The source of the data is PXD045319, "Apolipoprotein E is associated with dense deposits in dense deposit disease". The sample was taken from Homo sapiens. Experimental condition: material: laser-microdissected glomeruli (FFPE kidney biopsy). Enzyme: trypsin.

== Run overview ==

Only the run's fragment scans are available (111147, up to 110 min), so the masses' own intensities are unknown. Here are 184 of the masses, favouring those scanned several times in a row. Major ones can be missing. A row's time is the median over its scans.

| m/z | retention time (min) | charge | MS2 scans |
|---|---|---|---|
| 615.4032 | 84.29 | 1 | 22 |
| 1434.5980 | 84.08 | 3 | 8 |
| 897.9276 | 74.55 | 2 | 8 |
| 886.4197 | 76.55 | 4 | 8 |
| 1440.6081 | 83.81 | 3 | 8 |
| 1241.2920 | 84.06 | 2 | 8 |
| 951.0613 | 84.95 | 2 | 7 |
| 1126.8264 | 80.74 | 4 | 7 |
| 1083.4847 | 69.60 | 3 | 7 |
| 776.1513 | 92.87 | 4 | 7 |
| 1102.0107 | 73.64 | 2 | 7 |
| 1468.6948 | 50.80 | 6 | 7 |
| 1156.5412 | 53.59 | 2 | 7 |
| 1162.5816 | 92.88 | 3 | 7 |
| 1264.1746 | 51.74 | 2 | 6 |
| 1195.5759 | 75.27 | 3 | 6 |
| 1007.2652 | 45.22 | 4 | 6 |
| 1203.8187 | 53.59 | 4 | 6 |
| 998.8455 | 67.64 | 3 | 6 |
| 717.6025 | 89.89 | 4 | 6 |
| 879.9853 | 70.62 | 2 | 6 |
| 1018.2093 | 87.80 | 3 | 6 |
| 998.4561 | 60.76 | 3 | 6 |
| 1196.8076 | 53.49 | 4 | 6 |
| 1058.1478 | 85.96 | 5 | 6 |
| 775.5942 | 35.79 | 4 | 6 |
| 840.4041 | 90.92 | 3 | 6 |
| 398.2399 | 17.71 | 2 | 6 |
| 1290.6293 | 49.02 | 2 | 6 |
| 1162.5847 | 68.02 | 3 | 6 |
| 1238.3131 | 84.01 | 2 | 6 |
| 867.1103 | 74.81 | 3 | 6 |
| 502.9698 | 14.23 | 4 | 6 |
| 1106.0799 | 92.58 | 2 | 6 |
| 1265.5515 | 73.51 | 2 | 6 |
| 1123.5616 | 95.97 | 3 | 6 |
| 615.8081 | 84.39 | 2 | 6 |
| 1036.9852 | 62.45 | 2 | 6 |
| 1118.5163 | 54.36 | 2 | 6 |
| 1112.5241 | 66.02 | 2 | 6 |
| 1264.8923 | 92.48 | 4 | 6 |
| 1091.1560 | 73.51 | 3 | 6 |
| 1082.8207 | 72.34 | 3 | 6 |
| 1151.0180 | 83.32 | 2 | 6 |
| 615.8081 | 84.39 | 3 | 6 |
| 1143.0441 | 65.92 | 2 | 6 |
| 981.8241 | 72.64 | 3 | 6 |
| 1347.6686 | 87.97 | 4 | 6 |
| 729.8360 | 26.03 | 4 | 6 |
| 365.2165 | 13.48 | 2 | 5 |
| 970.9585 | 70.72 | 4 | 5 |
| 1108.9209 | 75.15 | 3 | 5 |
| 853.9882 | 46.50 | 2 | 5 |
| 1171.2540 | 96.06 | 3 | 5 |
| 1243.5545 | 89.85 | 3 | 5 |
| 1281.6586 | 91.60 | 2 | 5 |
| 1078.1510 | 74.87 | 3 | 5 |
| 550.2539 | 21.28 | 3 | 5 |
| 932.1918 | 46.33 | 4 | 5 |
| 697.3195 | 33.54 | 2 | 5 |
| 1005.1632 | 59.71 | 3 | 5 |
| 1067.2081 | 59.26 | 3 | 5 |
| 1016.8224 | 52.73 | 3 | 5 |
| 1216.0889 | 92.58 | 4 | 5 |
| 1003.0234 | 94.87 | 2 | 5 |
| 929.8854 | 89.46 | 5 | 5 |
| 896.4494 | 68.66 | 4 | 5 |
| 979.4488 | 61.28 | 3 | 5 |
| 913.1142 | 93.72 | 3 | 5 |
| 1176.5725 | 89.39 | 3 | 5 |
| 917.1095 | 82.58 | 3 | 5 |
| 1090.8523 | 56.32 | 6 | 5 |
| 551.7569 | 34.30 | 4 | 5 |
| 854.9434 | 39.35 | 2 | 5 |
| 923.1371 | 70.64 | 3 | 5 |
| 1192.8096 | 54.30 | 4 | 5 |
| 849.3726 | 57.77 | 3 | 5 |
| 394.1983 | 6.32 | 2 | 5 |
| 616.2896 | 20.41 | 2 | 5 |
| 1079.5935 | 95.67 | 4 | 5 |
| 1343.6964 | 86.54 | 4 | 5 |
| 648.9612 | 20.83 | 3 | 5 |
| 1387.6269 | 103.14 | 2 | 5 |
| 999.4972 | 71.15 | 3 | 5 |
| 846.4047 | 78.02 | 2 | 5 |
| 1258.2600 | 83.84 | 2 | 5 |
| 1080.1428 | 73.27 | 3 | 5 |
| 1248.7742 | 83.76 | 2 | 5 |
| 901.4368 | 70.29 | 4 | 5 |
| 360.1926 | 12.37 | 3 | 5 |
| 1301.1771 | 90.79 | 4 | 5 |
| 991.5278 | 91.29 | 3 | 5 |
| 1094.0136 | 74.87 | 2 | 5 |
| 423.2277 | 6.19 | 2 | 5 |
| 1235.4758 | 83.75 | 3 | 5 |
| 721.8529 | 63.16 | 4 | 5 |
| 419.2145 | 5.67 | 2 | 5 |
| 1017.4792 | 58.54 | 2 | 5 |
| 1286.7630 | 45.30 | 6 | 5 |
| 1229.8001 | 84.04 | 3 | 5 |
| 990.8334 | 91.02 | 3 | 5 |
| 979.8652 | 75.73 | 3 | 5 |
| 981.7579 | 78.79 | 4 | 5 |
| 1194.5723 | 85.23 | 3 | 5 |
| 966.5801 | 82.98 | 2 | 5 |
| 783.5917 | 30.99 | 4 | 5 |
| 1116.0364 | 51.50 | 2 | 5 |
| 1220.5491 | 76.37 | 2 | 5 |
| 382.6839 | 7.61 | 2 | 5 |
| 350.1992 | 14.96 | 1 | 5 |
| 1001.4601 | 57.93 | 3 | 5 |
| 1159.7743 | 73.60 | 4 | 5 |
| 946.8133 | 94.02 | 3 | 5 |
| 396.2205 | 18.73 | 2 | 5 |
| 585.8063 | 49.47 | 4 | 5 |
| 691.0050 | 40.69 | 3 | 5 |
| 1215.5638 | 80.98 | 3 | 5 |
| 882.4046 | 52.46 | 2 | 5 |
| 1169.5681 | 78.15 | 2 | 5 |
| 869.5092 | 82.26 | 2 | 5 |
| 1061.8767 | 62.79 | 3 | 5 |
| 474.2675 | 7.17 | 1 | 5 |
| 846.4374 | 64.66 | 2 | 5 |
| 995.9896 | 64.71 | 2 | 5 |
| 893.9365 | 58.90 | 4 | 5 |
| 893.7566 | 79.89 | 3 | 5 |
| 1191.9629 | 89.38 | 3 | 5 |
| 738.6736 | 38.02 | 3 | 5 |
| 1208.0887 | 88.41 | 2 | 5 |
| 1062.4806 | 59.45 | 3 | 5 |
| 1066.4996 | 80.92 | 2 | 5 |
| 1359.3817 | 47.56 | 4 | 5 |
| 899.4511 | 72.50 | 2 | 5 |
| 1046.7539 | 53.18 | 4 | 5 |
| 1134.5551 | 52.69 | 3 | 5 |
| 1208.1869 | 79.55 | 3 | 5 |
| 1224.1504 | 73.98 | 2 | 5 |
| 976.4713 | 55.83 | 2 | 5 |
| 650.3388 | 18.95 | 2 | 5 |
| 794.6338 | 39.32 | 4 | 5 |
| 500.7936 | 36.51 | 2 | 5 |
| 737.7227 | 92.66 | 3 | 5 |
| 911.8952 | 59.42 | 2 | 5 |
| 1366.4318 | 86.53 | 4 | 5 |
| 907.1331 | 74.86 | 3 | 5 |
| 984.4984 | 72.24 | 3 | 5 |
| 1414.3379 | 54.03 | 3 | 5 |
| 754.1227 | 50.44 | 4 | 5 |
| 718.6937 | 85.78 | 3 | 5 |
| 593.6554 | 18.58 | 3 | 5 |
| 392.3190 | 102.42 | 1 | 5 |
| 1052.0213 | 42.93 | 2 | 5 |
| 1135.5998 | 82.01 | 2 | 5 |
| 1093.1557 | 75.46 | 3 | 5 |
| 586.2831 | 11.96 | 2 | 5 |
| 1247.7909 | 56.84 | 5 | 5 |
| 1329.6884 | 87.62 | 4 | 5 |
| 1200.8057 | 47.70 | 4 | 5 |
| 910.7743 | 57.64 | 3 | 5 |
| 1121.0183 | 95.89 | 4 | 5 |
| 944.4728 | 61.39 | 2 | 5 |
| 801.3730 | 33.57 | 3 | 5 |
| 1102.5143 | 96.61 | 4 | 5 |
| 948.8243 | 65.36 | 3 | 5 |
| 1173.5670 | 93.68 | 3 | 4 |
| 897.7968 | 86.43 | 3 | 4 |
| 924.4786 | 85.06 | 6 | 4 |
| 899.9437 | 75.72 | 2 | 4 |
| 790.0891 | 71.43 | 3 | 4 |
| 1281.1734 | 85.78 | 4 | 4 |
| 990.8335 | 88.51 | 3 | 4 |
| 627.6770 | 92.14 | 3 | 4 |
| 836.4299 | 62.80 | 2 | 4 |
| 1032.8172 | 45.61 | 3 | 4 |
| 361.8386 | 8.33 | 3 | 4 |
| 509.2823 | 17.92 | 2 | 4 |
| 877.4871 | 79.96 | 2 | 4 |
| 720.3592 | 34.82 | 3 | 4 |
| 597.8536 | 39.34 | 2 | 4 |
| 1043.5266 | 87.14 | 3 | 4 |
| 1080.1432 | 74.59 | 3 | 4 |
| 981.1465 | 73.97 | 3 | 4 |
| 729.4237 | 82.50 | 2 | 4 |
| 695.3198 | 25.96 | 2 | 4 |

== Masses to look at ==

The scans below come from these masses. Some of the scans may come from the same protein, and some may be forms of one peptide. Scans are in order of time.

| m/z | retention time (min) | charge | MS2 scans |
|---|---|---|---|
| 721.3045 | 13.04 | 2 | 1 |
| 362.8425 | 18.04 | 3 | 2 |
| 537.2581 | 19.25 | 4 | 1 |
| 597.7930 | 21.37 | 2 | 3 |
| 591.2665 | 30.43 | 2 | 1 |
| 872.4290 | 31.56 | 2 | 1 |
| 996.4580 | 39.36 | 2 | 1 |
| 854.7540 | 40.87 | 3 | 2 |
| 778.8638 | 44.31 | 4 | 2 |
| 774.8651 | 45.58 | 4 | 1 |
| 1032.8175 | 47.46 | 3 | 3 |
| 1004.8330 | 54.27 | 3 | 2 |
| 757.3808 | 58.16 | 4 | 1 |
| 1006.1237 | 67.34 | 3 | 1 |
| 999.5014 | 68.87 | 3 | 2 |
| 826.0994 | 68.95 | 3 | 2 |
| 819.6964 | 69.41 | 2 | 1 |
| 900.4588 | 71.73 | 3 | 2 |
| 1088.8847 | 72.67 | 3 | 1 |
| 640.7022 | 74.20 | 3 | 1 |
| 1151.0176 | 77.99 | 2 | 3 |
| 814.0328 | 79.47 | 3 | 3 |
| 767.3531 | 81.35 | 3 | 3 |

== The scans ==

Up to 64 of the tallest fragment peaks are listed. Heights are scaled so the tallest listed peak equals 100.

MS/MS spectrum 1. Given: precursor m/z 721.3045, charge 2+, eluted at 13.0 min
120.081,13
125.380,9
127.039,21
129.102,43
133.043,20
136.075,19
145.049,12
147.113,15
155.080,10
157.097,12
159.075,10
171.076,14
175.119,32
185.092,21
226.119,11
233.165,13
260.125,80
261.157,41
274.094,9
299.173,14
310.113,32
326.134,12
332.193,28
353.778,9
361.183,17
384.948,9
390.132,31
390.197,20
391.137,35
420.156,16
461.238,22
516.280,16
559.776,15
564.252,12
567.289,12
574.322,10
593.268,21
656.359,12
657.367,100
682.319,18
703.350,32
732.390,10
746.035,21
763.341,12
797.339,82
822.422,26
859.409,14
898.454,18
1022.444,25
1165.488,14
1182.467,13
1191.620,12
Ion assignments:
y3 +PSG: 260.13
y4 +C(cam): 420.16
b5: 567.29
b6 +D: 682.32
b7 +D: 797.34
b9 +PQ: 1022.44
b10 +C(cam): 1182.47
imm(C(cam)): 133.04
First choice: HSQTIDDPQC(cam)PSG
Reliability: 85%
Lower-ranked matches: anything else (15%)
Source protein: Collagen alpha-1(IV) chain (COL4A1, P02462)

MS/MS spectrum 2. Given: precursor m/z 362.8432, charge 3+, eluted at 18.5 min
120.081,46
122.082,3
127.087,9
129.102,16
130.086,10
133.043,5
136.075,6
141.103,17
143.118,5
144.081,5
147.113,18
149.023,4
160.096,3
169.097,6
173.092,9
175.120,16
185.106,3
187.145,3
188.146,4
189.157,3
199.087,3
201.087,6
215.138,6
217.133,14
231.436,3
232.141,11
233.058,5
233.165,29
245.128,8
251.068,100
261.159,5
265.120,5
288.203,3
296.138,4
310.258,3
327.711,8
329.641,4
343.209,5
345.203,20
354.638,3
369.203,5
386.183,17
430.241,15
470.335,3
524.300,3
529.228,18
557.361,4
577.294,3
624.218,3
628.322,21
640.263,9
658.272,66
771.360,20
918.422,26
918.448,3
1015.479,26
Ion assignments:
y1 +R: 175.12
y2 +G: 232.14
y3 +H: 369.20
y3^2+: 185.11
y4 +C(cam): 529.23
y4^2+: 265.12
y5 +E: 658.27
y5^2+: 329.64
y6 +I: 771.36
y6^2+: 386.18
y7 +F: 918.42
y8 +P: 1015.48
b2 +AP: 169.10
y5-H2O: 640.26
a2: 141.10
int(PF-CO): 217.13
int(FI-CO): 233.17
int(PF): 245.13
int(FI): 261.16
imm(F): 120.08
imm(C(cam)): 133.04
First choice: APFIEC(cam)HGR
Reliability: 99%
Lower-ranked matches: none in contention
Source protein: Collagen alpha-1(IV) chain (COL4A1, P02462) (or a close relative)

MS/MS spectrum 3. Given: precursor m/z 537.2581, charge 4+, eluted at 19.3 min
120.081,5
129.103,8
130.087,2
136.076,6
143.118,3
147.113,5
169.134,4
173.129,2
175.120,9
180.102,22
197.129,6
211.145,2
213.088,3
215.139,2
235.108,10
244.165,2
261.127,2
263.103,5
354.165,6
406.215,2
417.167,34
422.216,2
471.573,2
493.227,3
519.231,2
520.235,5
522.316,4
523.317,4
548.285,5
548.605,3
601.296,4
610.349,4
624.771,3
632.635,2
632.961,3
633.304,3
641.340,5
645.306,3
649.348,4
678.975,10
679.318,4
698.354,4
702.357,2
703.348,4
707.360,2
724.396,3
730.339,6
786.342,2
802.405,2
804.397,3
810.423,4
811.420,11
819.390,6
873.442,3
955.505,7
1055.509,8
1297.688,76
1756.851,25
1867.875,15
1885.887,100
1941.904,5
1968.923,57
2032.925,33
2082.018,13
Ion assignments:
y1 +R: 175.12
y5: 548.29
y7 +PG: 702.36
y9 +PR: 955.51
y11 +WR: 1297.69
y11^2+: 649.35
y12^3+ +D: 471.57
y15 +NTE: 1756.85
y16 +E: 1885.89
y17 +M(ox): 2032.93
b2 +LM(ox): 261.13
y12-NH3^2+: 698.35
y17-CH4SO: 1968.92
b2-CH4SO: 197.13
First choice: LM(ox)ENTEDWRPRPGTGQSR
Reliability: 99%
Lower-ranked matches: none in contention
Source protein: PDZ and LIM domain protein 7 (PDLIM7, Q9NR12)

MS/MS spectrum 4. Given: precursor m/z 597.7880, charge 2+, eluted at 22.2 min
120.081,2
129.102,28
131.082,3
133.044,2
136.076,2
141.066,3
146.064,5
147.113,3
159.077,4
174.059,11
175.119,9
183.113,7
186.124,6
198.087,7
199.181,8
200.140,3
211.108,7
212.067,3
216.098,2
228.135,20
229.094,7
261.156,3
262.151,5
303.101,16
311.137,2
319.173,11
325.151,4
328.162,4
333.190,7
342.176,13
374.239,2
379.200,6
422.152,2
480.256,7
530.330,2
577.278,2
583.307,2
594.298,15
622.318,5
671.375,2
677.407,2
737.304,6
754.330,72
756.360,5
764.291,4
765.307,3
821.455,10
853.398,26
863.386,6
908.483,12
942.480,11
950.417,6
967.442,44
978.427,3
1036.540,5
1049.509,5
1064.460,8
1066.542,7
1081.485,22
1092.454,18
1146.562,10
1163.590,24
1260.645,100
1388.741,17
Ion assignments:
y1 +R: 175.12
y2 +S: 262.15
y3 +A: 333.19
y4 +F: 480.26
y5 +N: 594.30
y6 +C(cam): 754.33
y7 +V: 853.40
y8 +N: 967.44
y9 +N: 1081.49
b2 +IN: 228.14
b3 +N: 342.18
y5-NH3: 577.28
y6-NH3: 737.30
y8-NH3: 950.42
y9-NH3: 1064.46
b2-NH3: 211.11
b3-NH3: 325.15
a2: 200.14
int(AS-CO): 131.08
int(AS-H2O): 141.07
int(AS): 159.08
int(NN): 229.09
int(NNV): 328.16
int(C(cam)NF): 422.15
imm(F): 120.08
imm(C(cam)): 133.04
First choice: INNVC(cam)NFASR
Reliability: 99%
Lower-ranked matches: none in contention
Source protein: Collagen alpha-1(IV) chain (COL4A1, P02462) (or a close relative)

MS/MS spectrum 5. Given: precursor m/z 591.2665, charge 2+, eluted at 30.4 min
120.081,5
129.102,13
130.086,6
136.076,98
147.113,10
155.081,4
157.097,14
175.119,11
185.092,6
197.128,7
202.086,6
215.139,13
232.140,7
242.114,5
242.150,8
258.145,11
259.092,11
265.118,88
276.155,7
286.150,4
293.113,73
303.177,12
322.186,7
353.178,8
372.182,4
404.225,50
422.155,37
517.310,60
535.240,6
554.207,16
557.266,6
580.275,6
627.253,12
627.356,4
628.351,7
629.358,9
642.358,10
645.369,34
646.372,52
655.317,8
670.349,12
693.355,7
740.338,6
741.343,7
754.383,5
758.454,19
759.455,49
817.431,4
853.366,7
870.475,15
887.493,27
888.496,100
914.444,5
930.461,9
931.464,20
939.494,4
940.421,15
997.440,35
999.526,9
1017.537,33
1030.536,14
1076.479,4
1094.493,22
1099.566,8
Ion assignments:
y1 +R: 175.12
y2 +F: 322.19
y4 +EE: 580.28
y5 +L: 693.36
y7 +SC(cam): 940.42
y8 +G: 997.44
y9 +P: 1094.49
b2 +SP: 185.09
b3 +G: 242.11
y9-H2O: 1076.48
a2: 157.10
imm(F): 120.08
First choice: SPGSC(cam)LEEFR
Reliability: 90%
Lower-ranked matches: none in contention
Source protein: Collagen alpha-1(IV) chain (COL4A1, P02462) (or a close relative)

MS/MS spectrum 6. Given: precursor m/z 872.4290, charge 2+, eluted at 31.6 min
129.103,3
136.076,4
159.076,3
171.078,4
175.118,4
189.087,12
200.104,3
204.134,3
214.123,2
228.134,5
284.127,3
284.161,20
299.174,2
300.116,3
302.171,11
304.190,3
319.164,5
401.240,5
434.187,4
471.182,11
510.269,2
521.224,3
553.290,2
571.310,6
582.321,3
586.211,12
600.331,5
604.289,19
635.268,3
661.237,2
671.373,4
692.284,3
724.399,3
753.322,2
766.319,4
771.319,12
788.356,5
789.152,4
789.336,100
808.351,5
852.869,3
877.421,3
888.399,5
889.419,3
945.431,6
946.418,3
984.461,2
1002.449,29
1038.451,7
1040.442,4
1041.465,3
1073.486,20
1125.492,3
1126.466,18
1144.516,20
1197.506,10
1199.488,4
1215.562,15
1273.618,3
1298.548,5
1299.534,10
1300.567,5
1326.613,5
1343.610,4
Ion assignments:
y2 +GK: 204.13
y3 +N(deam): 319.16
y4 +N(deam): 434.19
y5 +S: 521.22
y7 +GG: 635.27
y8 +G: 692.28
y9 +P: 789.34
y10 +V: 888.40
y11 +G: 945.43
y12 +G: 1002.45
y13 +A: 1073.49
y14 +A: 1144.52
y15 +A: 1215.56
y16 +Q: 1343.61
b2 +TS: 189.09
b3 +I: 302.17
b4 +V: 401.24
b6 +QA: 600.33
b7 +A: 671.37
y1-H2O: 129.10
y9-H2O: 771.32
b2-H2O: 171.08
b3-H2O: 284.16
b6-H2O: 582.32
b8-H2O: 724.40
int(QA): 200.10
int(VQ): 228.13
int(VQA): 299.17
int(PGGGSN(deam)): 471.18
First choice: TSIVQAAAGGVPGGGSN(deam)N(deam)GK
Reliability: 99%
Lower-ranked matches: none in contention
Source protein: PDZ and LIM domain protein 7 (PDLIM7, Q9NR12)

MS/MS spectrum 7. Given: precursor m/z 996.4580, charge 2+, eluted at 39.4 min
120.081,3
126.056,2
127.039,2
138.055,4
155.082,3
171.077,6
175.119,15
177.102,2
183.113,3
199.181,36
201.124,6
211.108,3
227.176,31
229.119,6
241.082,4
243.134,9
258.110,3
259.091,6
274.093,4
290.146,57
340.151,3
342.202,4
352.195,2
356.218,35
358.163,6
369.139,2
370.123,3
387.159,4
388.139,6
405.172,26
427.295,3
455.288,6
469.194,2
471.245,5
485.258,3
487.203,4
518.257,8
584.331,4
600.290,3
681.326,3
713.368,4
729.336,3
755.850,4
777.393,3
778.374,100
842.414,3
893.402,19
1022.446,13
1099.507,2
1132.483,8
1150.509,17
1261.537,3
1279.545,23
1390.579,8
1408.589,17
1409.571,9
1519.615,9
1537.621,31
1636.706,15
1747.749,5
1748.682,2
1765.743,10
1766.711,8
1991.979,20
Ion assignments:
y1 +R: 175.12
y2 +D: 290.15
y3 +N(deam): 405.17
y4 +L: 518.26
y5 +Y: 681.33
y6 +P: 778.37
y7 +D: 893.40
y8 +E: 1022.45
y9 +Q: 1150.51
y10 +E: 1279.55
y11 +E: 1408.59
y12 +E: 1537.62
y13 +V: 1636.71
y14 +E: 1765.74
b2 +II: 227.18
b3 +E: 356.22
b4 +V: 455.29
b5 +E: 584.33
b6 +E: 713.37
b7 +E: 842.41
b9 +QE: 1099.51
y3-H2O: 387.16
y9-H2O: 1132.48
y10-H2O: 1261.54
y11-H2O: 1390.58
y12-H2O: 1519.62
a2: 199.18
a4: 427.30
int(EV-CO): 201.12
int(EV-H2O): 211.11
int(EV): 229.12
int(EE-H2O): 241.08
int(IE): 243.13
int(EQ): 258.11
int(EE): 259.09
int(EVE-H2O): 340.15
int(IEV): 342.20
int(EVE): 358.16
int(IEVE): 471.25
int(EVEE): 487.20
First choice: IIEVEEEQEDPYLN(deam)DR
Reliability: 99%
Lower-ranked matches: none in contention
Source protein: Fibulin-1 (FBLN1, P23142)

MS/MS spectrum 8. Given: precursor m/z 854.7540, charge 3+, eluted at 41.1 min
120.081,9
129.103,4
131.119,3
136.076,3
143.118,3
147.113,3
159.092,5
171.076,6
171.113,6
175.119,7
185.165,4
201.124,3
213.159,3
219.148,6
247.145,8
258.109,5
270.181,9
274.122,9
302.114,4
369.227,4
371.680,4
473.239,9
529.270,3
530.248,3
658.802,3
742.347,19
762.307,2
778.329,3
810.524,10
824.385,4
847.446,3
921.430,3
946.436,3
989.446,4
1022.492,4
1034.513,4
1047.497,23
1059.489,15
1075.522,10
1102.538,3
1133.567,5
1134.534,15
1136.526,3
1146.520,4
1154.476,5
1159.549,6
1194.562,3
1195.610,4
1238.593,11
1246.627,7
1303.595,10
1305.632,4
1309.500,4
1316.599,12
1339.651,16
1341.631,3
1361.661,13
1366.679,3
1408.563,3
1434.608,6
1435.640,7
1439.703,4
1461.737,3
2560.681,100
Ion assignments:
y1 +R: 175.12
y7: 742.35
y7^2+: 371.68
y9 +GF: 946.44
y10 +P(ox): 1059.49
y10^2+: 530.25
y11 +S: 1146.52
y13 +P(ox)G: 1316.60
y13^2+: 658.80
b2 +IV: 213.16
b12: 1133.57
a2: 185.17
imm(F): 120.08
First choice: IVPLP(ox)GP(ox)P(ox)GAEGLP(ox)GSP(ox)GFP(ox)GPQGDR
Reliability: 20%
Lower-ranked matches: IVP(ox)LP(ox)GPP(ox)GAEGLP(ox)GSP(ox)GFP(ox)GPQGDR (15%); anything else (65%)
Too few site-determining ions to place the modification firmly.
Source protein: Collagen alpha-1(IV) chain (COL4A1, P02462), if the peptide is right

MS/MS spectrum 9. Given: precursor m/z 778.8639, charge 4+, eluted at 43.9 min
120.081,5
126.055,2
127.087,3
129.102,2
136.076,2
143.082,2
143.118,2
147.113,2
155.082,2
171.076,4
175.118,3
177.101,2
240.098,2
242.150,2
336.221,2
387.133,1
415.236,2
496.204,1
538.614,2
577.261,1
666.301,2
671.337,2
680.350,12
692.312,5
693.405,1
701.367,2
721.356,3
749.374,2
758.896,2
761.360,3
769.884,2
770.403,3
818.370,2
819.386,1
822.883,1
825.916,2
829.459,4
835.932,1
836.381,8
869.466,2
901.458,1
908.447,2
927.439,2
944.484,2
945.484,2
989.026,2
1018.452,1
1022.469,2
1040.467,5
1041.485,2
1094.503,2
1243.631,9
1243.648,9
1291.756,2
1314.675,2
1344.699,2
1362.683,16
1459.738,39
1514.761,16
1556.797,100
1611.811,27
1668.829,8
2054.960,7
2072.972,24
Ion assignments:
y1 +R: 175.12
y7: 829.46
y7^2+: 415.24
y8 +D: 944.48
y11 +P(ox)SV: 1243.65
y12 +T: 1344.70
y13^2+ +G: 701.37
y14 +P(ox): 1514.76
y15 +P: 1611.81
y16 +G: 1668.83
y17^2+ +M(ox): 908.45
y20 +P(ox)GS: 2072.97
b11: 1040.47
y14-NH3^2+: 749.37
y16-H2O^2+: 825.92
y20-H2O: 2054.96
b11-H2O: 1022.47
a2: 177.10
int(P(ox)P(ox)GPD): 496.20
imm(F): 120.08
y8 M+1: 945.48
First choice: GFP(ox)GP(ox)P(ox)GPDGLP(ox)GSM(ox)GPP(ox)GTP(ox)SVDHGFLVTR
Reliability: 15%
Lower-ranked matches: GFP(ox)GPP(ox)GP(ox)DGLP(ox)GSM(ox)GPP(ox)GTP(ox)SVDHGFLVTR (15%); anything else (70%)
Too few site-determining ions to place the modification firmly.
Source protein: Collagen alpha-1(IV) chain (COL4A1, P02462), if the peptide is right

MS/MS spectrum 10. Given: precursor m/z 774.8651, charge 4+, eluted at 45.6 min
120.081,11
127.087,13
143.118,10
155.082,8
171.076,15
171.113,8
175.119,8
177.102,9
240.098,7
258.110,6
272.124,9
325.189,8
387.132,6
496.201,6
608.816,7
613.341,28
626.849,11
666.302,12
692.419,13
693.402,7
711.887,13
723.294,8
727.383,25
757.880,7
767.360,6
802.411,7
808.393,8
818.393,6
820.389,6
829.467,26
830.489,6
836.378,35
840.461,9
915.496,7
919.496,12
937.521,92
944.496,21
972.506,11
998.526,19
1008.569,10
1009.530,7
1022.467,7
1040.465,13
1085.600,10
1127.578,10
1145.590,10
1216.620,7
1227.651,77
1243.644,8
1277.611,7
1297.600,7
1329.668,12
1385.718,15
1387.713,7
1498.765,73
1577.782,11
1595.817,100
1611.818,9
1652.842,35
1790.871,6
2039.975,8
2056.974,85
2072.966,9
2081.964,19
Ion assignments:
y1 +R: 175.12
y7: 829.47
y8 +D: 944.50
y11 +PSV: 1227.65
y13 +GT: 1385.72
y14 +P(ox): 1498.77
y15 +P: 1595.82
y16 +G: 1652.84
y20: 2056.97
b11: 1040.47
b11-H2O: 1022.47
a2: 177.10
int(GP-CO): 127.09
int(GL-CO): 143.12
int(GP): 155.08
int(P(ox)G): 171.08
int(GL): 171.11
int(P(ox)GS-H2O): 240.10
int(P(ox)GS): 258.11
int(P(ox)GT): 272.12
int(PP(ox)GP(ox)D): 496.20
imm(F): 120.08
First choice: GFP(ox)GPP(ox)GP(ox)DGLP(ox)GSM(ox)GPP(ox)GTPSVDHGFLVTR
Reliability: 15%
Lower-ranked matches: GFP(ox)GP(ox)P(ox)GPDGLP(ox)GSM(ox)GPP(ox)GTPSVDHGFLVTR (15%); GFP(ox)GP(ox)P(ox)GPDGLP(ox)GSMGP(ox)P(ox)GTPSVDHGFLVTR (5%); anything else (65%)
Too few site-determining ions to place the modification firmly.
Source protein: Collagen alpha-1(IV) chain (COL4A1, P02462), if the peptide is right

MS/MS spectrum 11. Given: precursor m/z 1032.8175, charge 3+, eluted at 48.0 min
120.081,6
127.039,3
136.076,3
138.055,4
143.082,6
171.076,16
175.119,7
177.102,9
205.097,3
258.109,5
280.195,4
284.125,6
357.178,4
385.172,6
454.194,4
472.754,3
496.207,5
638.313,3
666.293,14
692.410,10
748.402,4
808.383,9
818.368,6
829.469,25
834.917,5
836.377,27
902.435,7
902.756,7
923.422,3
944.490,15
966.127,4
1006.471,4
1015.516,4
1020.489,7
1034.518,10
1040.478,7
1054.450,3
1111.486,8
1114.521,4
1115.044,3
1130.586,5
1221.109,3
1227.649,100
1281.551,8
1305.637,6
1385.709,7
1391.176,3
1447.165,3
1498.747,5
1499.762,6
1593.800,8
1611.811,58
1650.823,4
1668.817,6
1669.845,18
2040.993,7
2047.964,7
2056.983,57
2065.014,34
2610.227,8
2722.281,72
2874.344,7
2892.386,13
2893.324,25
Ion assignments:
y1 +R: 175.12
y6: 692.41
y7 +H: 829.47
y8 +D: 944.49
y8^2+: 472.75
y10 +SV: 1130.59
y11 +P: 1227.65
y13 +GT: 1385.71
y14 +P(ox): 1498.75
y15 +P(ox): 1611.81
y16 +G: 1668.82
y16^2+: 834.92
y20: 2056.98
y27: 2722.28
y29 +P(ox)G: 2892.39
b2 +GF: 205.10
b11: 1040.48
y15-H2O: 1593.80
y16-H2O: 1650.82
y20-NH3^2+: 1020.49
y29-H2O: 2874.34
a2: 177.10
int(P(ox)G-CO): 143.08
int(P(ox)G): 171.08
int(P(ox)GS): 258.11
int(P(ox)GP(ox)): 284.13
int(P(ox)P(ox)GT): 385.17
int(P(ox)GP(ox)P(ox)G): 454.19
int(P(ox)P(ox)GPD): 496.21
imm(F): 120.08
y14 M+1: 1499.76
First choice: GFP(ox)GP(ox)P(ox)GPDGLP(ox)GSMGP(ox)P(ox)GTPSVDHGFLVTR
Reliability: 15%
Lower-ranked matches: GFP(ox)GPP(ox)GP(ox)DGLP(ox)GSMGP(ox)P(ox)GTPSVDHGFLVTR (15%); anything else (70%)
Too few site-determining ions to place the modification firmly.
Source protein: Collagen alpha-1(IV) chain (COL4A1, P02462), if the peptide is right

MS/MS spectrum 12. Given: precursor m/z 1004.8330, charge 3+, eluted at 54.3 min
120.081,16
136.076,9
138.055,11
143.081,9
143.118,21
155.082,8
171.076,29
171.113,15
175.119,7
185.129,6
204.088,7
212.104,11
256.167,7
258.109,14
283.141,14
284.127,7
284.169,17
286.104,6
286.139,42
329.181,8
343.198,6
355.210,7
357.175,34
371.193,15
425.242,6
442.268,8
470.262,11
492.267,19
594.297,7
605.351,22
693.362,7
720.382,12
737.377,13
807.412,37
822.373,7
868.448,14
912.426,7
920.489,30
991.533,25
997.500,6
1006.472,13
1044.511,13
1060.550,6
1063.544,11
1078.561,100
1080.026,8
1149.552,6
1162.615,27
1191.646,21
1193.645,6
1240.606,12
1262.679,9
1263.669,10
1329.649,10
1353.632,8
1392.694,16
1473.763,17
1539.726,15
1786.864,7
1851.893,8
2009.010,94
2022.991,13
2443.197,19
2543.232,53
Ion assignments:
y2 +HK: 284.17
y3 +A: 355.21
y4 +H: 492.27
y5 +L: 605.35
y6 +D: 720.38
y7 +S: 807.41
y8 +L: 920.49
y9 +A: 991.53
y10 +S: 1078.56
y11 +L: 1191.65
y12 +A: 1262.68
y14 +PN: 1473.76
y24: 2543.23
b2 +VA: 171.11
b3 +D: 286.14
b4 +A: 357.18
b5 +L: 470.26
b11: 1063.54
b12 +V: 1162.62
b14 +DD: 1392.69
b15 +M(ox): 1539.73
b26^2+: 1329.65
y10-H2O: 1060.55
y17-CH4SO: 1786.86
y19-CH4SO: 2022.99
a2: 143.12
a4: 329.18
a5: 442.27
int(AL): 185.13
int(PN): 212.10
int(ADA): 258.11
int(PNA): 283.14
int(ALSA): 343.20
int(ADAL): 371.19
First choice: VADALTNAVAHVDDM(ox)PNALSALSDLHAHK
Reliability: 99%
Lower-ranked matches: none in contention
Source protein: Hemoglobin subunit alpha (HBA1, P69905) (or a close relative)

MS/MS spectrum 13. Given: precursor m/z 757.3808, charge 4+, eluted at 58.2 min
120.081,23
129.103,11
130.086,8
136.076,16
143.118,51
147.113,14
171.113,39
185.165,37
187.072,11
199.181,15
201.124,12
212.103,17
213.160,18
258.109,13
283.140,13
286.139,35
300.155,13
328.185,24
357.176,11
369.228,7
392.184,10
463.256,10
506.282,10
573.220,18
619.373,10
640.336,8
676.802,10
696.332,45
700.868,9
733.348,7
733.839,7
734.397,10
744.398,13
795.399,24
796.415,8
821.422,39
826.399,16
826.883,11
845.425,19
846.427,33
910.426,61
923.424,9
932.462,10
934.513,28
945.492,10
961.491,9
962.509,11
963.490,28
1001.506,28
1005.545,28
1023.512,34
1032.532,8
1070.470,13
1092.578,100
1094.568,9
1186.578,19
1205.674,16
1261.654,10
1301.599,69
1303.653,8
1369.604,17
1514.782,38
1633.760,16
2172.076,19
Ion assignments: no ion series assigned
First choice: none found

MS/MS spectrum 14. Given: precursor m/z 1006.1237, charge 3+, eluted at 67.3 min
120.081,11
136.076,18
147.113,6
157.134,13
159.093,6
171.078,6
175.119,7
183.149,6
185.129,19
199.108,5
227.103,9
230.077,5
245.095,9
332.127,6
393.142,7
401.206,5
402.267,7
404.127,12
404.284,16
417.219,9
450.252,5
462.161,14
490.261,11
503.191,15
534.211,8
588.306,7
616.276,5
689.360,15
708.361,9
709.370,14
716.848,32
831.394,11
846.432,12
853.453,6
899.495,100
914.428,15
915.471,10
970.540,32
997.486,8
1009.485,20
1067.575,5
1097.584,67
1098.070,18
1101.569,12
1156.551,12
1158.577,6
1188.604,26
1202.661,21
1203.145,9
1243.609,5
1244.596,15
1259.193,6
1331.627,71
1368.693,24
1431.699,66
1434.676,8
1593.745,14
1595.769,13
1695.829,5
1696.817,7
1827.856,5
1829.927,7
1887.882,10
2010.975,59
Ion assignments:
y1 +R: 175.12
y5: 588.31
y6 +T: 689.36
y8 +PI: 899.50
y8^2+: 450.25
y9 +A: 970.54
y10 +M: 1101.57
y11 +S: 1188.60
y13^2+ +PM(ox): 716.85
b2 +ND: 230.08
b3 +Y: 393.14
y13-CH4SO: 1368.69
y19-CH4SO: 2010.98
b4-H2O: 462.16
int(PM(ox)S): 332.13
int(ITGE): 401.21
imm(Y): 136.08
imm(W): 159.09
First choice: NDYSYWLSTPEPMPM(ox)SMAPITGENIR
Reliability: 75%
Lower-ranked matches: NDYSYWLSTPEPMP(ox)MSMAPITGENIR (10%); anything else (15%)
Too few site-determining ions to place the modification firmly.
Source protein: Collagen alpha-1(IV) chain (COL4A1, P02462)

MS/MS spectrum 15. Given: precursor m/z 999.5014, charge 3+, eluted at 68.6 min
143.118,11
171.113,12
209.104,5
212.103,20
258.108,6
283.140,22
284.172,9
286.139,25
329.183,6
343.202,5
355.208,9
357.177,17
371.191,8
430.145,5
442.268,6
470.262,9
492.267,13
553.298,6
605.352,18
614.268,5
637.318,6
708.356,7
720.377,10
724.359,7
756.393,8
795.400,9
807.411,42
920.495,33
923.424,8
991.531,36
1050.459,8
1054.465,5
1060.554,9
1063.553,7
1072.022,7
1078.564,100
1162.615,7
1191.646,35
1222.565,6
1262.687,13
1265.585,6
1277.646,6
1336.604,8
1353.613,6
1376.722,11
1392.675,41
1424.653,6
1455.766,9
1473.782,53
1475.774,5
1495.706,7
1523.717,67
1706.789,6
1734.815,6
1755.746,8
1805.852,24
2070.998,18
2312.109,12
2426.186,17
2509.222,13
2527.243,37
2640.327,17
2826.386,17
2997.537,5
Compared with scan 12, the neutral mass is about 15.99 Da lighter. Shared peaks include scan 12's y6, y7, y8, y9, y10, y11, y12 and y14. Shifted by that mass: that scan's b15 to 1523.72, y24 to 2527.24.
Ion assignments:
y2 +HK: 284.17
y3 +A: 355.21
y4 +H: 492.27
y5 +L: 605.35
y6 +D: 720.38
y7 +S: 807.41
y8 +L: 920.50
y9 +A: 991.53
y10 +S: 1078.56
y11 +L: 1191.65
y12 +A: 1262.69
y13 +N: 1376.72
y14 +P: 1473.78
y19: 2071.00
y23: 2426.19
y24 +T: 2527.24
y25 +L: 2640.33
y27 +DA: 2826.39
b2 +VA: 171.11
b3 +D: 286.14
b4 +A: 357.18
b5 +L: 470.26
b8 +TNA: 756.39
b11 +VAH: 1063.55
b12 +V: 1162.62
b13 +D: 1277.65
b14 +D: 1392.68
b15 +M: 1523.72
b17 +PN: 1734.82
b18 +A: 1805.85
y10-H2O: 1060.55
y14-H2O: 1455.77
y24-H2O: 2509.22
b6-H2O: 553.30
a2: 143.12
a4: 329.18
a5: 442.27
int(AH): 209.10
int(PN): 212.10
int(ADA): 258.11
int(PNA): 283.14
int(ADAL): 371.19
First choice: VADALTNAVAHVDDMPNALSALSDLHAHK
Reliability: 99%
Lower-ranked matches: none in contention
Source protein: Hemoglobin subunit alpha (HBA1, P69905) (or a close relative)

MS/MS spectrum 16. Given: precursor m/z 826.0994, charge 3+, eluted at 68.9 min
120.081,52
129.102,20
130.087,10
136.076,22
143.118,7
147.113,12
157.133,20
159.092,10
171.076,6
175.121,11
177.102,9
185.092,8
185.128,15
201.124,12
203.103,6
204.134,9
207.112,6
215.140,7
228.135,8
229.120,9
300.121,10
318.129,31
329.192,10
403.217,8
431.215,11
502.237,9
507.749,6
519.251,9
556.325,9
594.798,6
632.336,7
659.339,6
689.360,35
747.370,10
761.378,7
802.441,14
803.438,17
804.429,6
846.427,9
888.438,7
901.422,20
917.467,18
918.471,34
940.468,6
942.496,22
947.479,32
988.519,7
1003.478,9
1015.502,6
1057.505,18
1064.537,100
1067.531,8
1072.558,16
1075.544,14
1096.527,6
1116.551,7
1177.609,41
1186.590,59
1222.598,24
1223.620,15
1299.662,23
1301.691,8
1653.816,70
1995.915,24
Ion assignments:
y1 +R: 175.12
y6: 689.36
y7 +I: 802.44
y8 +D: 917.47
y9 +F: 1064.54
y10 +I: 1177.61
y15^2+: 846.43
b2 +AI: 185.13
b11: 1072.56
b12 +N: 1186.59
b13 +I: 1299.66
a2: 157.13
imm(F): 120.08
First choice: AITPPHPASQ(deam)ANIIFDITEGNLR
Reliability: 70%
Lower-ranked matches: AITPPHPASQAN(deam)IIFDITEGNLR (15%); anything else (15%)
Too few site-determining ions to place the modification firmly.
Source protein: Fibulin-1 (FBLN1, P23142)

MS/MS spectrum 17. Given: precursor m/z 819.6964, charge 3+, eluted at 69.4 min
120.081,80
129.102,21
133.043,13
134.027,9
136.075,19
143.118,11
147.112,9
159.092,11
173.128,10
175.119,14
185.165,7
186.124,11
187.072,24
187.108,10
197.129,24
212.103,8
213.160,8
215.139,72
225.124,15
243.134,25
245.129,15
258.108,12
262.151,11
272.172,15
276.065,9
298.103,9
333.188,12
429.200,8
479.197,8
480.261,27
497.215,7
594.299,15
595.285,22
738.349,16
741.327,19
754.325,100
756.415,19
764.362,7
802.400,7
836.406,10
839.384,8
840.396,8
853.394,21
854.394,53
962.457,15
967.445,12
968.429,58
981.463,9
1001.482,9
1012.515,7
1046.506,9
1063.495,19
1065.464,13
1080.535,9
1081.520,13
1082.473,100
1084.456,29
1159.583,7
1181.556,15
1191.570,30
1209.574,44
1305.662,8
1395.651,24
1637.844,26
Ion assignments:
y1 +R: 175.12
y2 +S: 262.15
y3 +A: 333.19
y4 +F: 480.26
y5 +N: 594.30
y6 +C(cam): 754.33
y7 +V: 853.39
y8 +D: 968.43
y9 +N: 1082.47
y10 +V: 1181.56
b4: 497.22
b6 +PF: 741.33
b8 +LF: 1001.48
y2-NH3: 245.13
b4-H2O: 479.20
b7-H2O: 836.41
imm(F): 120.08
imm(C(cam)): 133.04
y7 M+1: 854.39
First choice: FTTM(ox)PFLFC(cam)NVNDVC(cam)NFASR at M+1
Reliability: 90%
Lower-ranked matches: none in contention
Source protein: Collagen alpha-3(IV) chain (COL4A3, Q01955)

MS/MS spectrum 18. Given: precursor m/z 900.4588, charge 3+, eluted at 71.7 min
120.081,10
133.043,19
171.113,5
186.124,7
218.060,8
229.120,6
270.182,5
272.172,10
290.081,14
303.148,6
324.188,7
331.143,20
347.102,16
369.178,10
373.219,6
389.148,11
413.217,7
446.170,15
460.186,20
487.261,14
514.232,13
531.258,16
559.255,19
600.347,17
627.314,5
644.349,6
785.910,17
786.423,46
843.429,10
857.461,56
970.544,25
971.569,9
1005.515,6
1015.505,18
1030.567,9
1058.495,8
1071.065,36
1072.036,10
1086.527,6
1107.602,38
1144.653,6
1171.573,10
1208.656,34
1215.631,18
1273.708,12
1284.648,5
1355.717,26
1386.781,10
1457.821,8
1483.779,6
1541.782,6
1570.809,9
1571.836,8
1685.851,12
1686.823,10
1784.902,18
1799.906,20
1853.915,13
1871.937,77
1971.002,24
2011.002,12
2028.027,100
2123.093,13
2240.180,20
Ion assignments:
y2 +PR: 272.17
y3 +T: 373.22
y4 +N: 487.26
y5 +I: 600.35
y6 +W: 786.42
y7 +A: 857.46
y8 +L: 970.54
y9 +H: 1107.60
y10 +T: 1208.66
y11 +F: 1355.72
y12 +Q: 1483.78
y13 +S: 1570.81
y13^2+: 785.91
y14 +D: 1685.85
y14^2+: 843.43
y15 +V: 1784.90
y16 +S: 1871.94
y17 +V: 1971.00
y18 +G: 2028.03
y19^2+ +L: 1071.07
y20 +V: 2240.18
b2 +LG: 171.11
b3 +C(cam): 331.14
b4 +E: 460.19
b5 +V: 559.26
y16-H2O: 1853.92
y18-NH3: 2011.00
y18-H2O^2+: 1005.52
y19-H2O: 2123.09
a3: 303.15
a5: 531.26
int(GC(cam)): 218.06
int(EV): 229.12
int(VLG): 270.18
int(C(cam)E): 290.08
int(GC(cam)E): 347.10
int(C(cam)EV): 389.15
int(GC(cam)EV): 446.17
imm(F): 120.08
imm(C(cam)): 133.04
First choice: LGC(cam)EVLGVSVDSQFTHLAWINTPR
Reliability: 99%
Lower-ranked matches: none in contention
Source protein: Peroxiredoxin-2 (PRDX2, P32119)

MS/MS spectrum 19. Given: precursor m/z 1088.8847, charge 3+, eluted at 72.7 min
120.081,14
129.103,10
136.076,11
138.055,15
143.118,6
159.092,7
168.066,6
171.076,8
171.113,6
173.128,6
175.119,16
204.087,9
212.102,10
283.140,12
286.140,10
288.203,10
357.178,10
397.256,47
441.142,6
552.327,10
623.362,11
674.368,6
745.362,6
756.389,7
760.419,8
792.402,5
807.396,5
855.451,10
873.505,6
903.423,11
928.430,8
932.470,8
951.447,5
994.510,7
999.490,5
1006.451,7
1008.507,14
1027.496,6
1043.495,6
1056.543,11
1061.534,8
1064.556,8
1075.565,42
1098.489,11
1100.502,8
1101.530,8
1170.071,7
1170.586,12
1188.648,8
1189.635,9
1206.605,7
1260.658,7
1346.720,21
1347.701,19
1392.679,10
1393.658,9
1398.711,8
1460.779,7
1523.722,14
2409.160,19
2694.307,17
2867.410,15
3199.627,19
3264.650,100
Ion assignments:
y1 +R: 175.12
y2 +L: 288.20
y18^2+: 994.51
y21^2+ +HVD: 1170.07
y25: 2694.31
b2 +VA: 171.11
b3 +D: 286.14
b4 +A: 357.18
b8: 756.39
b9 +V: 855.45
b14: 1392.68
b15 +M: 1523.72
b19^2+: 951.45
y4-NH3: 552.33
y5-NH3: 623.36
y6-NH3: 760.42
y7-NH3: 873.51
y9-NH3: 1075.57
y10-NH3: 1188.65
y12-NH3: 1346.72
y19-NH3^2+: 1043.50
a2: 143.12
prec: 3264.65
int(DMPN(-nh3)): 441.14
First choice: VADALTNAVAHVDDMPN(-nh3)ALSALSDLHAH(ox)KLR
Reliability: 30%
Lower-ranked matches: anything else (70%)
Source protein: Hemoglobin subunit alpha (HBA1, P69905) (or a close relative), if the peptide is right

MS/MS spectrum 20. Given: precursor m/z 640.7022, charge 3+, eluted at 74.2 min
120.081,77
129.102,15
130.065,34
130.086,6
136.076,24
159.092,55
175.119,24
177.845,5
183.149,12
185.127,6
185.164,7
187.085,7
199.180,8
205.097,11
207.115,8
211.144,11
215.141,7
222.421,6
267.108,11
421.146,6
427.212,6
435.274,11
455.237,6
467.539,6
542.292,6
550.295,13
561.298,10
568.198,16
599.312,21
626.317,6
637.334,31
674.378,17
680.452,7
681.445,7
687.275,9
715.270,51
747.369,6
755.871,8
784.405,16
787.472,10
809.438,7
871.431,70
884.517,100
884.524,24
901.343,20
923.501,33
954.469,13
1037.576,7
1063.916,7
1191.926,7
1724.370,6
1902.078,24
Ion assignments:
y1 +R: 175.12
y5: 561.30
y6 +L: 674.38
y7 +L: 787.47
y8 +P: 884.52
b5: 542.29
b6 +G: 599.31
b8 +PL: 809.44
b9 +N: 923.50
First choice: KE(cam)GGLGPLNIPLLADVTR
Reliability: 50%
Lower-ranked matches: (cam)-KEGGLGPLNIPLLADVTR (10%); K(cam)EGGLGPLNIPLLADVTR (10%); anything else (30%)
Too few site-determining ions to place the modification firmly.
Source protein: Peroxiredoxin-2 (PRDX2, P32119), if the peptide is right

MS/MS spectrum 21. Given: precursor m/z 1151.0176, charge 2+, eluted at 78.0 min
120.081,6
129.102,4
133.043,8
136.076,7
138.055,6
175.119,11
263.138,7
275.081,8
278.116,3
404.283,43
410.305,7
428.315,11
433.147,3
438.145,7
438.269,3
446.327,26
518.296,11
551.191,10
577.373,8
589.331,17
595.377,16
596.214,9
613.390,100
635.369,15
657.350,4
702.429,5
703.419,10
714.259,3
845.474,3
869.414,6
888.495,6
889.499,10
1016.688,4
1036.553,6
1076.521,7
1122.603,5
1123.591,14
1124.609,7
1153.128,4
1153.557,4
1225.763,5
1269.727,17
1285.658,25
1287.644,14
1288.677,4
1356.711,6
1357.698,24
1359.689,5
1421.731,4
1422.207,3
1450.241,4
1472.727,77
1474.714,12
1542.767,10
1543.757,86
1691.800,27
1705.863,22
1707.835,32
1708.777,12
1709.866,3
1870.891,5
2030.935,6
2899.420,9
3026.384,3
Ion assignments:
y1 +R: 175.12
y4 +TIE: 518.30
y5 +A: 589.33
y7 +WL: 888.50
y9 +SF: 1122.60
y10 +Y: 1285.66
y11 +A: 1356.71
y13 +AN(deam): 1542.77
b4: 433.15
b5 +Y: 596.21
imm(F): 120.08
imm(C(cam)): 133.04
imm(Y): 136.08
First choice: GTC(cam)NYYAN(deam)AYSFWLATIER
Reliability: 40%
Lower-ranked matches: anything else (60%)
Source protein: Collagen alpha-1(IV) chain (COL4A1, P02462), if the peptide is right

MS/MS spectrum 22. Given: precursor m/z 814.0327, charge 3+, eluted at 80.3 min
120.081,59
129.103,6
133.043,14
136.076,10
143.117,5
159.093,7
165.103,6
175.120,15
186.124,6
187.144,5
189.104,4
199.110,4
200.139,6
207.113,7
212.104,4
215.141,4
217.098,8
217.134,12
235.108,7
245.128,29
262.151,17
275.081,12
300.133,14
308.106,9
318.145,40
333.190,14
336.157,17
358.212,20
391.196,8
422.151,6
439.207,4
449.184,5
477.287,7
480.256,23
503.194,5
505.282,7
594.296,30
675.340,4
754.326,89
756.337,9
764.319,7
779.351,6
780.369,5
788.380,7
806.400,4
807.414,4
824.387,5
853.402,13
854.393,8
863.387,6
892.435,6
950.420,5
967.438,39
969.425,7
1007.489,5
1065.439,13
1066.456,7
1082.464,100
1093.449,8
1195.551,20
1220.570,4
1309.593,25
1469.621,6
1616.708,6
Against scan 4, this peptide measures about 1245.51 Da heavier. Shared peaks include scan 4's y1, y2, y3, y4, y5, y6, y7 and y8.
Ion assignments:
y1 +R: 175.12
y2 +S: 262.15
y3 +A: 333.19
y4 +F: 480.26
y5 +N: 594.30
y6 +C(cam): 754.33
y7 +V: 853.40
y8 +N: 967.44
y9 +N(deam): 1082.46
y10 +I: 1195.55
y11 +N: 1309.59
y12 +C(cam): 1469.62
y13 +F: 1616.71
b2 +FS: 235.11
b3 +T: 336.16
b7: 824.39
y2-NH3: 245.13
y8-NH3: 950.42
y9-NH3: 1065.44
b2-H2O: 217.10
b3-H2O: 318.15
b4-H2O: 449.18
b7-H2O: 806.40
a2: 207.11
int(C(cam)N): 275.08
int(FC(cam)): 308.11
int(PFL): 358.21
int(FC(cam)N): 422.15
int(C(cam)NIN(deam)): 503.19
int(PFLF): 505.28
int(PFLFC(cam)N): 779.35
imm(F): 120.08
imm(C(cam)): 133.04
First choice: FSTMPFLFC(cam)NIN(deam)NVC(cam)NFASR
Reliability: 99%
Lower-ranked matches: none in contention
Source protein: Collagen alpha-1(IV) chain (COL4A1, P02462)

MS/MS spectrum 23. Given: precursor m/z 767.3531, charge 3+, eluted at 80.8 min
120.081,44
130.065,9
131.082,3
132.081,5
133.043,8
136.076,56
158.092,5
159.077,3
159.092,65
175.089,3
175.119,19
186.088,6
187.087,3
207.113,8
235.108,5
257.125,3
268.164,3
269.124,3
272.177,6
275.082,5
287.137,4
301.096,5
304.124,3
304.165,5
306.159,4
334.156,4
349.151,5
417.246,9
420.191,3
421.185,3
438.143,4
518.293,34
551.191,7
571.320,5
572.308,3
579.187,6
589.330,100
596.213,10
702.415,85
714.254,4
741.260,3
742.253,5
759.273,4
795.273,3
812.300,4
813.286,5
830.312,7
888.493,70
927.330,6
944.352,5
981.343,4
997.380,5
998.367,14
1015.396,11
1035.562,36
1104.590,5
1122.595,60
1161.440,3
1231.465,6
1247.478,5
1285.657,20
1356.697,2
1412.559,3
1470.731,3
Ion assignments:
y1 +R: 175.12
y2 +E: 304.17
y3 +I: 417.25
y4 +T: 518.29
y5 +A: 589.33
y6 +L: 702.42
y7 +W: 888.49
y8 +F: 1035.56
y9 +S: 1122.60
y10 +Y: 1285.66
y11 +A: 1356.70
y12 +N: 1470.73
b2 +GT: 159.08
b5 +C(cam)NY: 596.21
b6 +Y: 759.27
b7 +A: 830.31
b8 +N: 944.35
b9 +A: 1015.40
b12 +YSF: 1412.56
y1-NH3: 158.09
y2-NH3: 287.14
y5-H2O: 571.32
y5-NH3: 572.31
y9-H2O: 1104.59
b3-H2O: 301.10
b5-NH3: 579.19
b6-H2O: 741.26
b6-NH3: 742.25
b7-H2O: 812.30
b7-NH3: 813.29
b8-NH3: 927.33
b9-H2O: 997.38
b9-NH3: 998.37
b10-NH3: 1161.44
b11-H2O: 1247.48
a2: 131.08
int(AN): 186.09
int(YA-CO): 207.11
int(YA): 235.11
int(ANA): 257.13
int(C(cam)N): 275.08
int(FW-CO): 306.16
int(FW): 334.16
int(YAN): 349.15
int(YANA): 420.19
int(SFW): 421.19
int(C(cam)NY): 438.14
imm(F): 120.08
imm(C(cam)): 133.04
imm(Y): 136.08
imm(W): 159.09
First choice: GTC(cam)NYYANAYSFWLATIER
Reliability: 99%
Lower-ranked matches: none in contention
Source protein: Collagen alpha-1(IV) chain (COL4A1, P02462)

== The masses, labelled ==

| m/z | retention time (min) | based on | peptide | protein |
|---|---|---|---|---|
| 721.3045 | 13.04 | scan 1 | HSQTIDDPQC(cam)PSG | COL4A1 |
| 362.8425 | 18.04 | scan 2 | APFIEC(cam)HGR | COL4A1 (or a close relative) |
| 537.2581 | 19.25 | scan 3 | LM(ox)ENTEDWRPRPGTGQSR | PDLIM7 |
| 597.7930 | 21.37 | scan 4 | INNVC(cam)NFASR | COL4A1 (or a close relative) |
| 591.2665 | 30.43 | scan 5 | SPGSC(cam)LEEFR | COL4A1 (or a close relative) |
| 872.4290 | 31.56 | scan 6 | TSIVQAAAGGVPGGGSN(deam)N(deam)GK | PDLIM7 |
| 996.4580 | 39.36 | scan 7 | IIEVEEEQEDPYLN(deam)DR | FBLN1 |
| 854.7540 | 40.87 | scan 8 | IVPLP(ox)GP(ox)P(ox)GAEGLP(ox)GSP(ox)GFP(ox)GPQGDR (only a guess) | COL4A1, if the peptide is right |
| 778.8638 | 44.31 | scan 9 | GFP(ox)GP(ox)P(ox)GPDGLP(ox)GSM(ox)GPP(ox)GTP(ox)SVDHGFLVTR (only a guess) | COL4A1, if the peptide is right |
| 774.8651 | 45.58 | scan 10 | GFP(ox)GPP(ox)GP(ox)DGLP(ox)GSM(ox)GPP(ox)GTPSVDHGFLVTR (only a guess) | COL4A1, if the peptide is right |
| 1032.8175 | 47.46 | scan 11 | GFP(ox)GP(ox)P(ox)GPDGLP(ox)GSMGP(ox)P(ox)GTPSVDHGFLVTR (only a guess) | COL4A1, if the peptide is right |
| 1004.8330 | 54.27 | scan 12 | VADALTNAVAHVDDM(ox)PNALSALSDLHAHK | HBA1 (or a close relative) |
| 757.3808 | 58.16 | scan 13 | no label | - |
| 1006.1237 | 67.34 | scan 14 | NDYSYWLSTPEPMPM(ox)SMAPITGENIR (site uncertain) | COL4A1 |
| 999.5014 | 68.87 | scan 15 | VADALTNAVAHVDDMPNALSALSDLHAHK | HBA1 (or a close relative) |
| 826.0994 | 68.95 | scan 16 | AITPPHPASQ(deam)ANIIFDITEGNLR (site uncertain) | FBLN1 |
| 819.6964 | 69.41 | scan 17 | FTTM(ox)PFLFC(cam)NVNDVC(cam)NFASR at M+1 | COL4A3 |
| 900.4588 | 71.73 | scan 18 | LGC(cam)EVLGVSVDSQFTHLAWINTPR | PRDX2 |
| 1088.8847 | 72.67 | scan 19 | VADALTNAVAHVDDMPN(-nh3)ALSALSDLHAH(ox)KLR (only a guess) | HBA1 (or a close relative), if the peptide is right |
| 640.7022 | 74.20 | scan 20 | KE(cam)GGLGPLNIPLLADVTR (uncertain) | PRDX2, if the peptide is right |
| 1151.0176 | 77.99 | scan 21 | GTC(cam)NYYAN(deam)AYSFWLATIER (only a guess) | COL4A1, if the peptide is right |
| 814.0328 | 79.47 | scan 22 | FSTMPFLFC(cam)NIN(deam)NVC(cam)NFASR | COL4A1 |
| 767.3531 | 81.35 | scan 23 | GTC(cam)NYYANAYSFWLATIER | COL4A1 |

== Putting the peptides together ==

- Scans 1, 2, 4, 5, 14, 22 and 23: 7 peptides of Collagen alpha-1(IV) chain (COL4A1, P02462). These scans cover residues 1451-1463, 1497-1542, 1600-1609 and 1611-1638 of its 1669 residues. 3 of the peptides could also come from a close relative. Scans 8, 9, 10, 11 and 21 may belong here too.
- Scans 3 and 6: 2 peptides of PDZ and LIM domain protein 7 (PDLIM7, Q9NR12). These scans cover residues 148-165 and 259-278 of its 457 residues.
- Scans 7 and 16: 2 peptides of Fibulin-1 (FBLN1, P23142). These scans cover residues 164-179 and 620-642 of its 703 residues.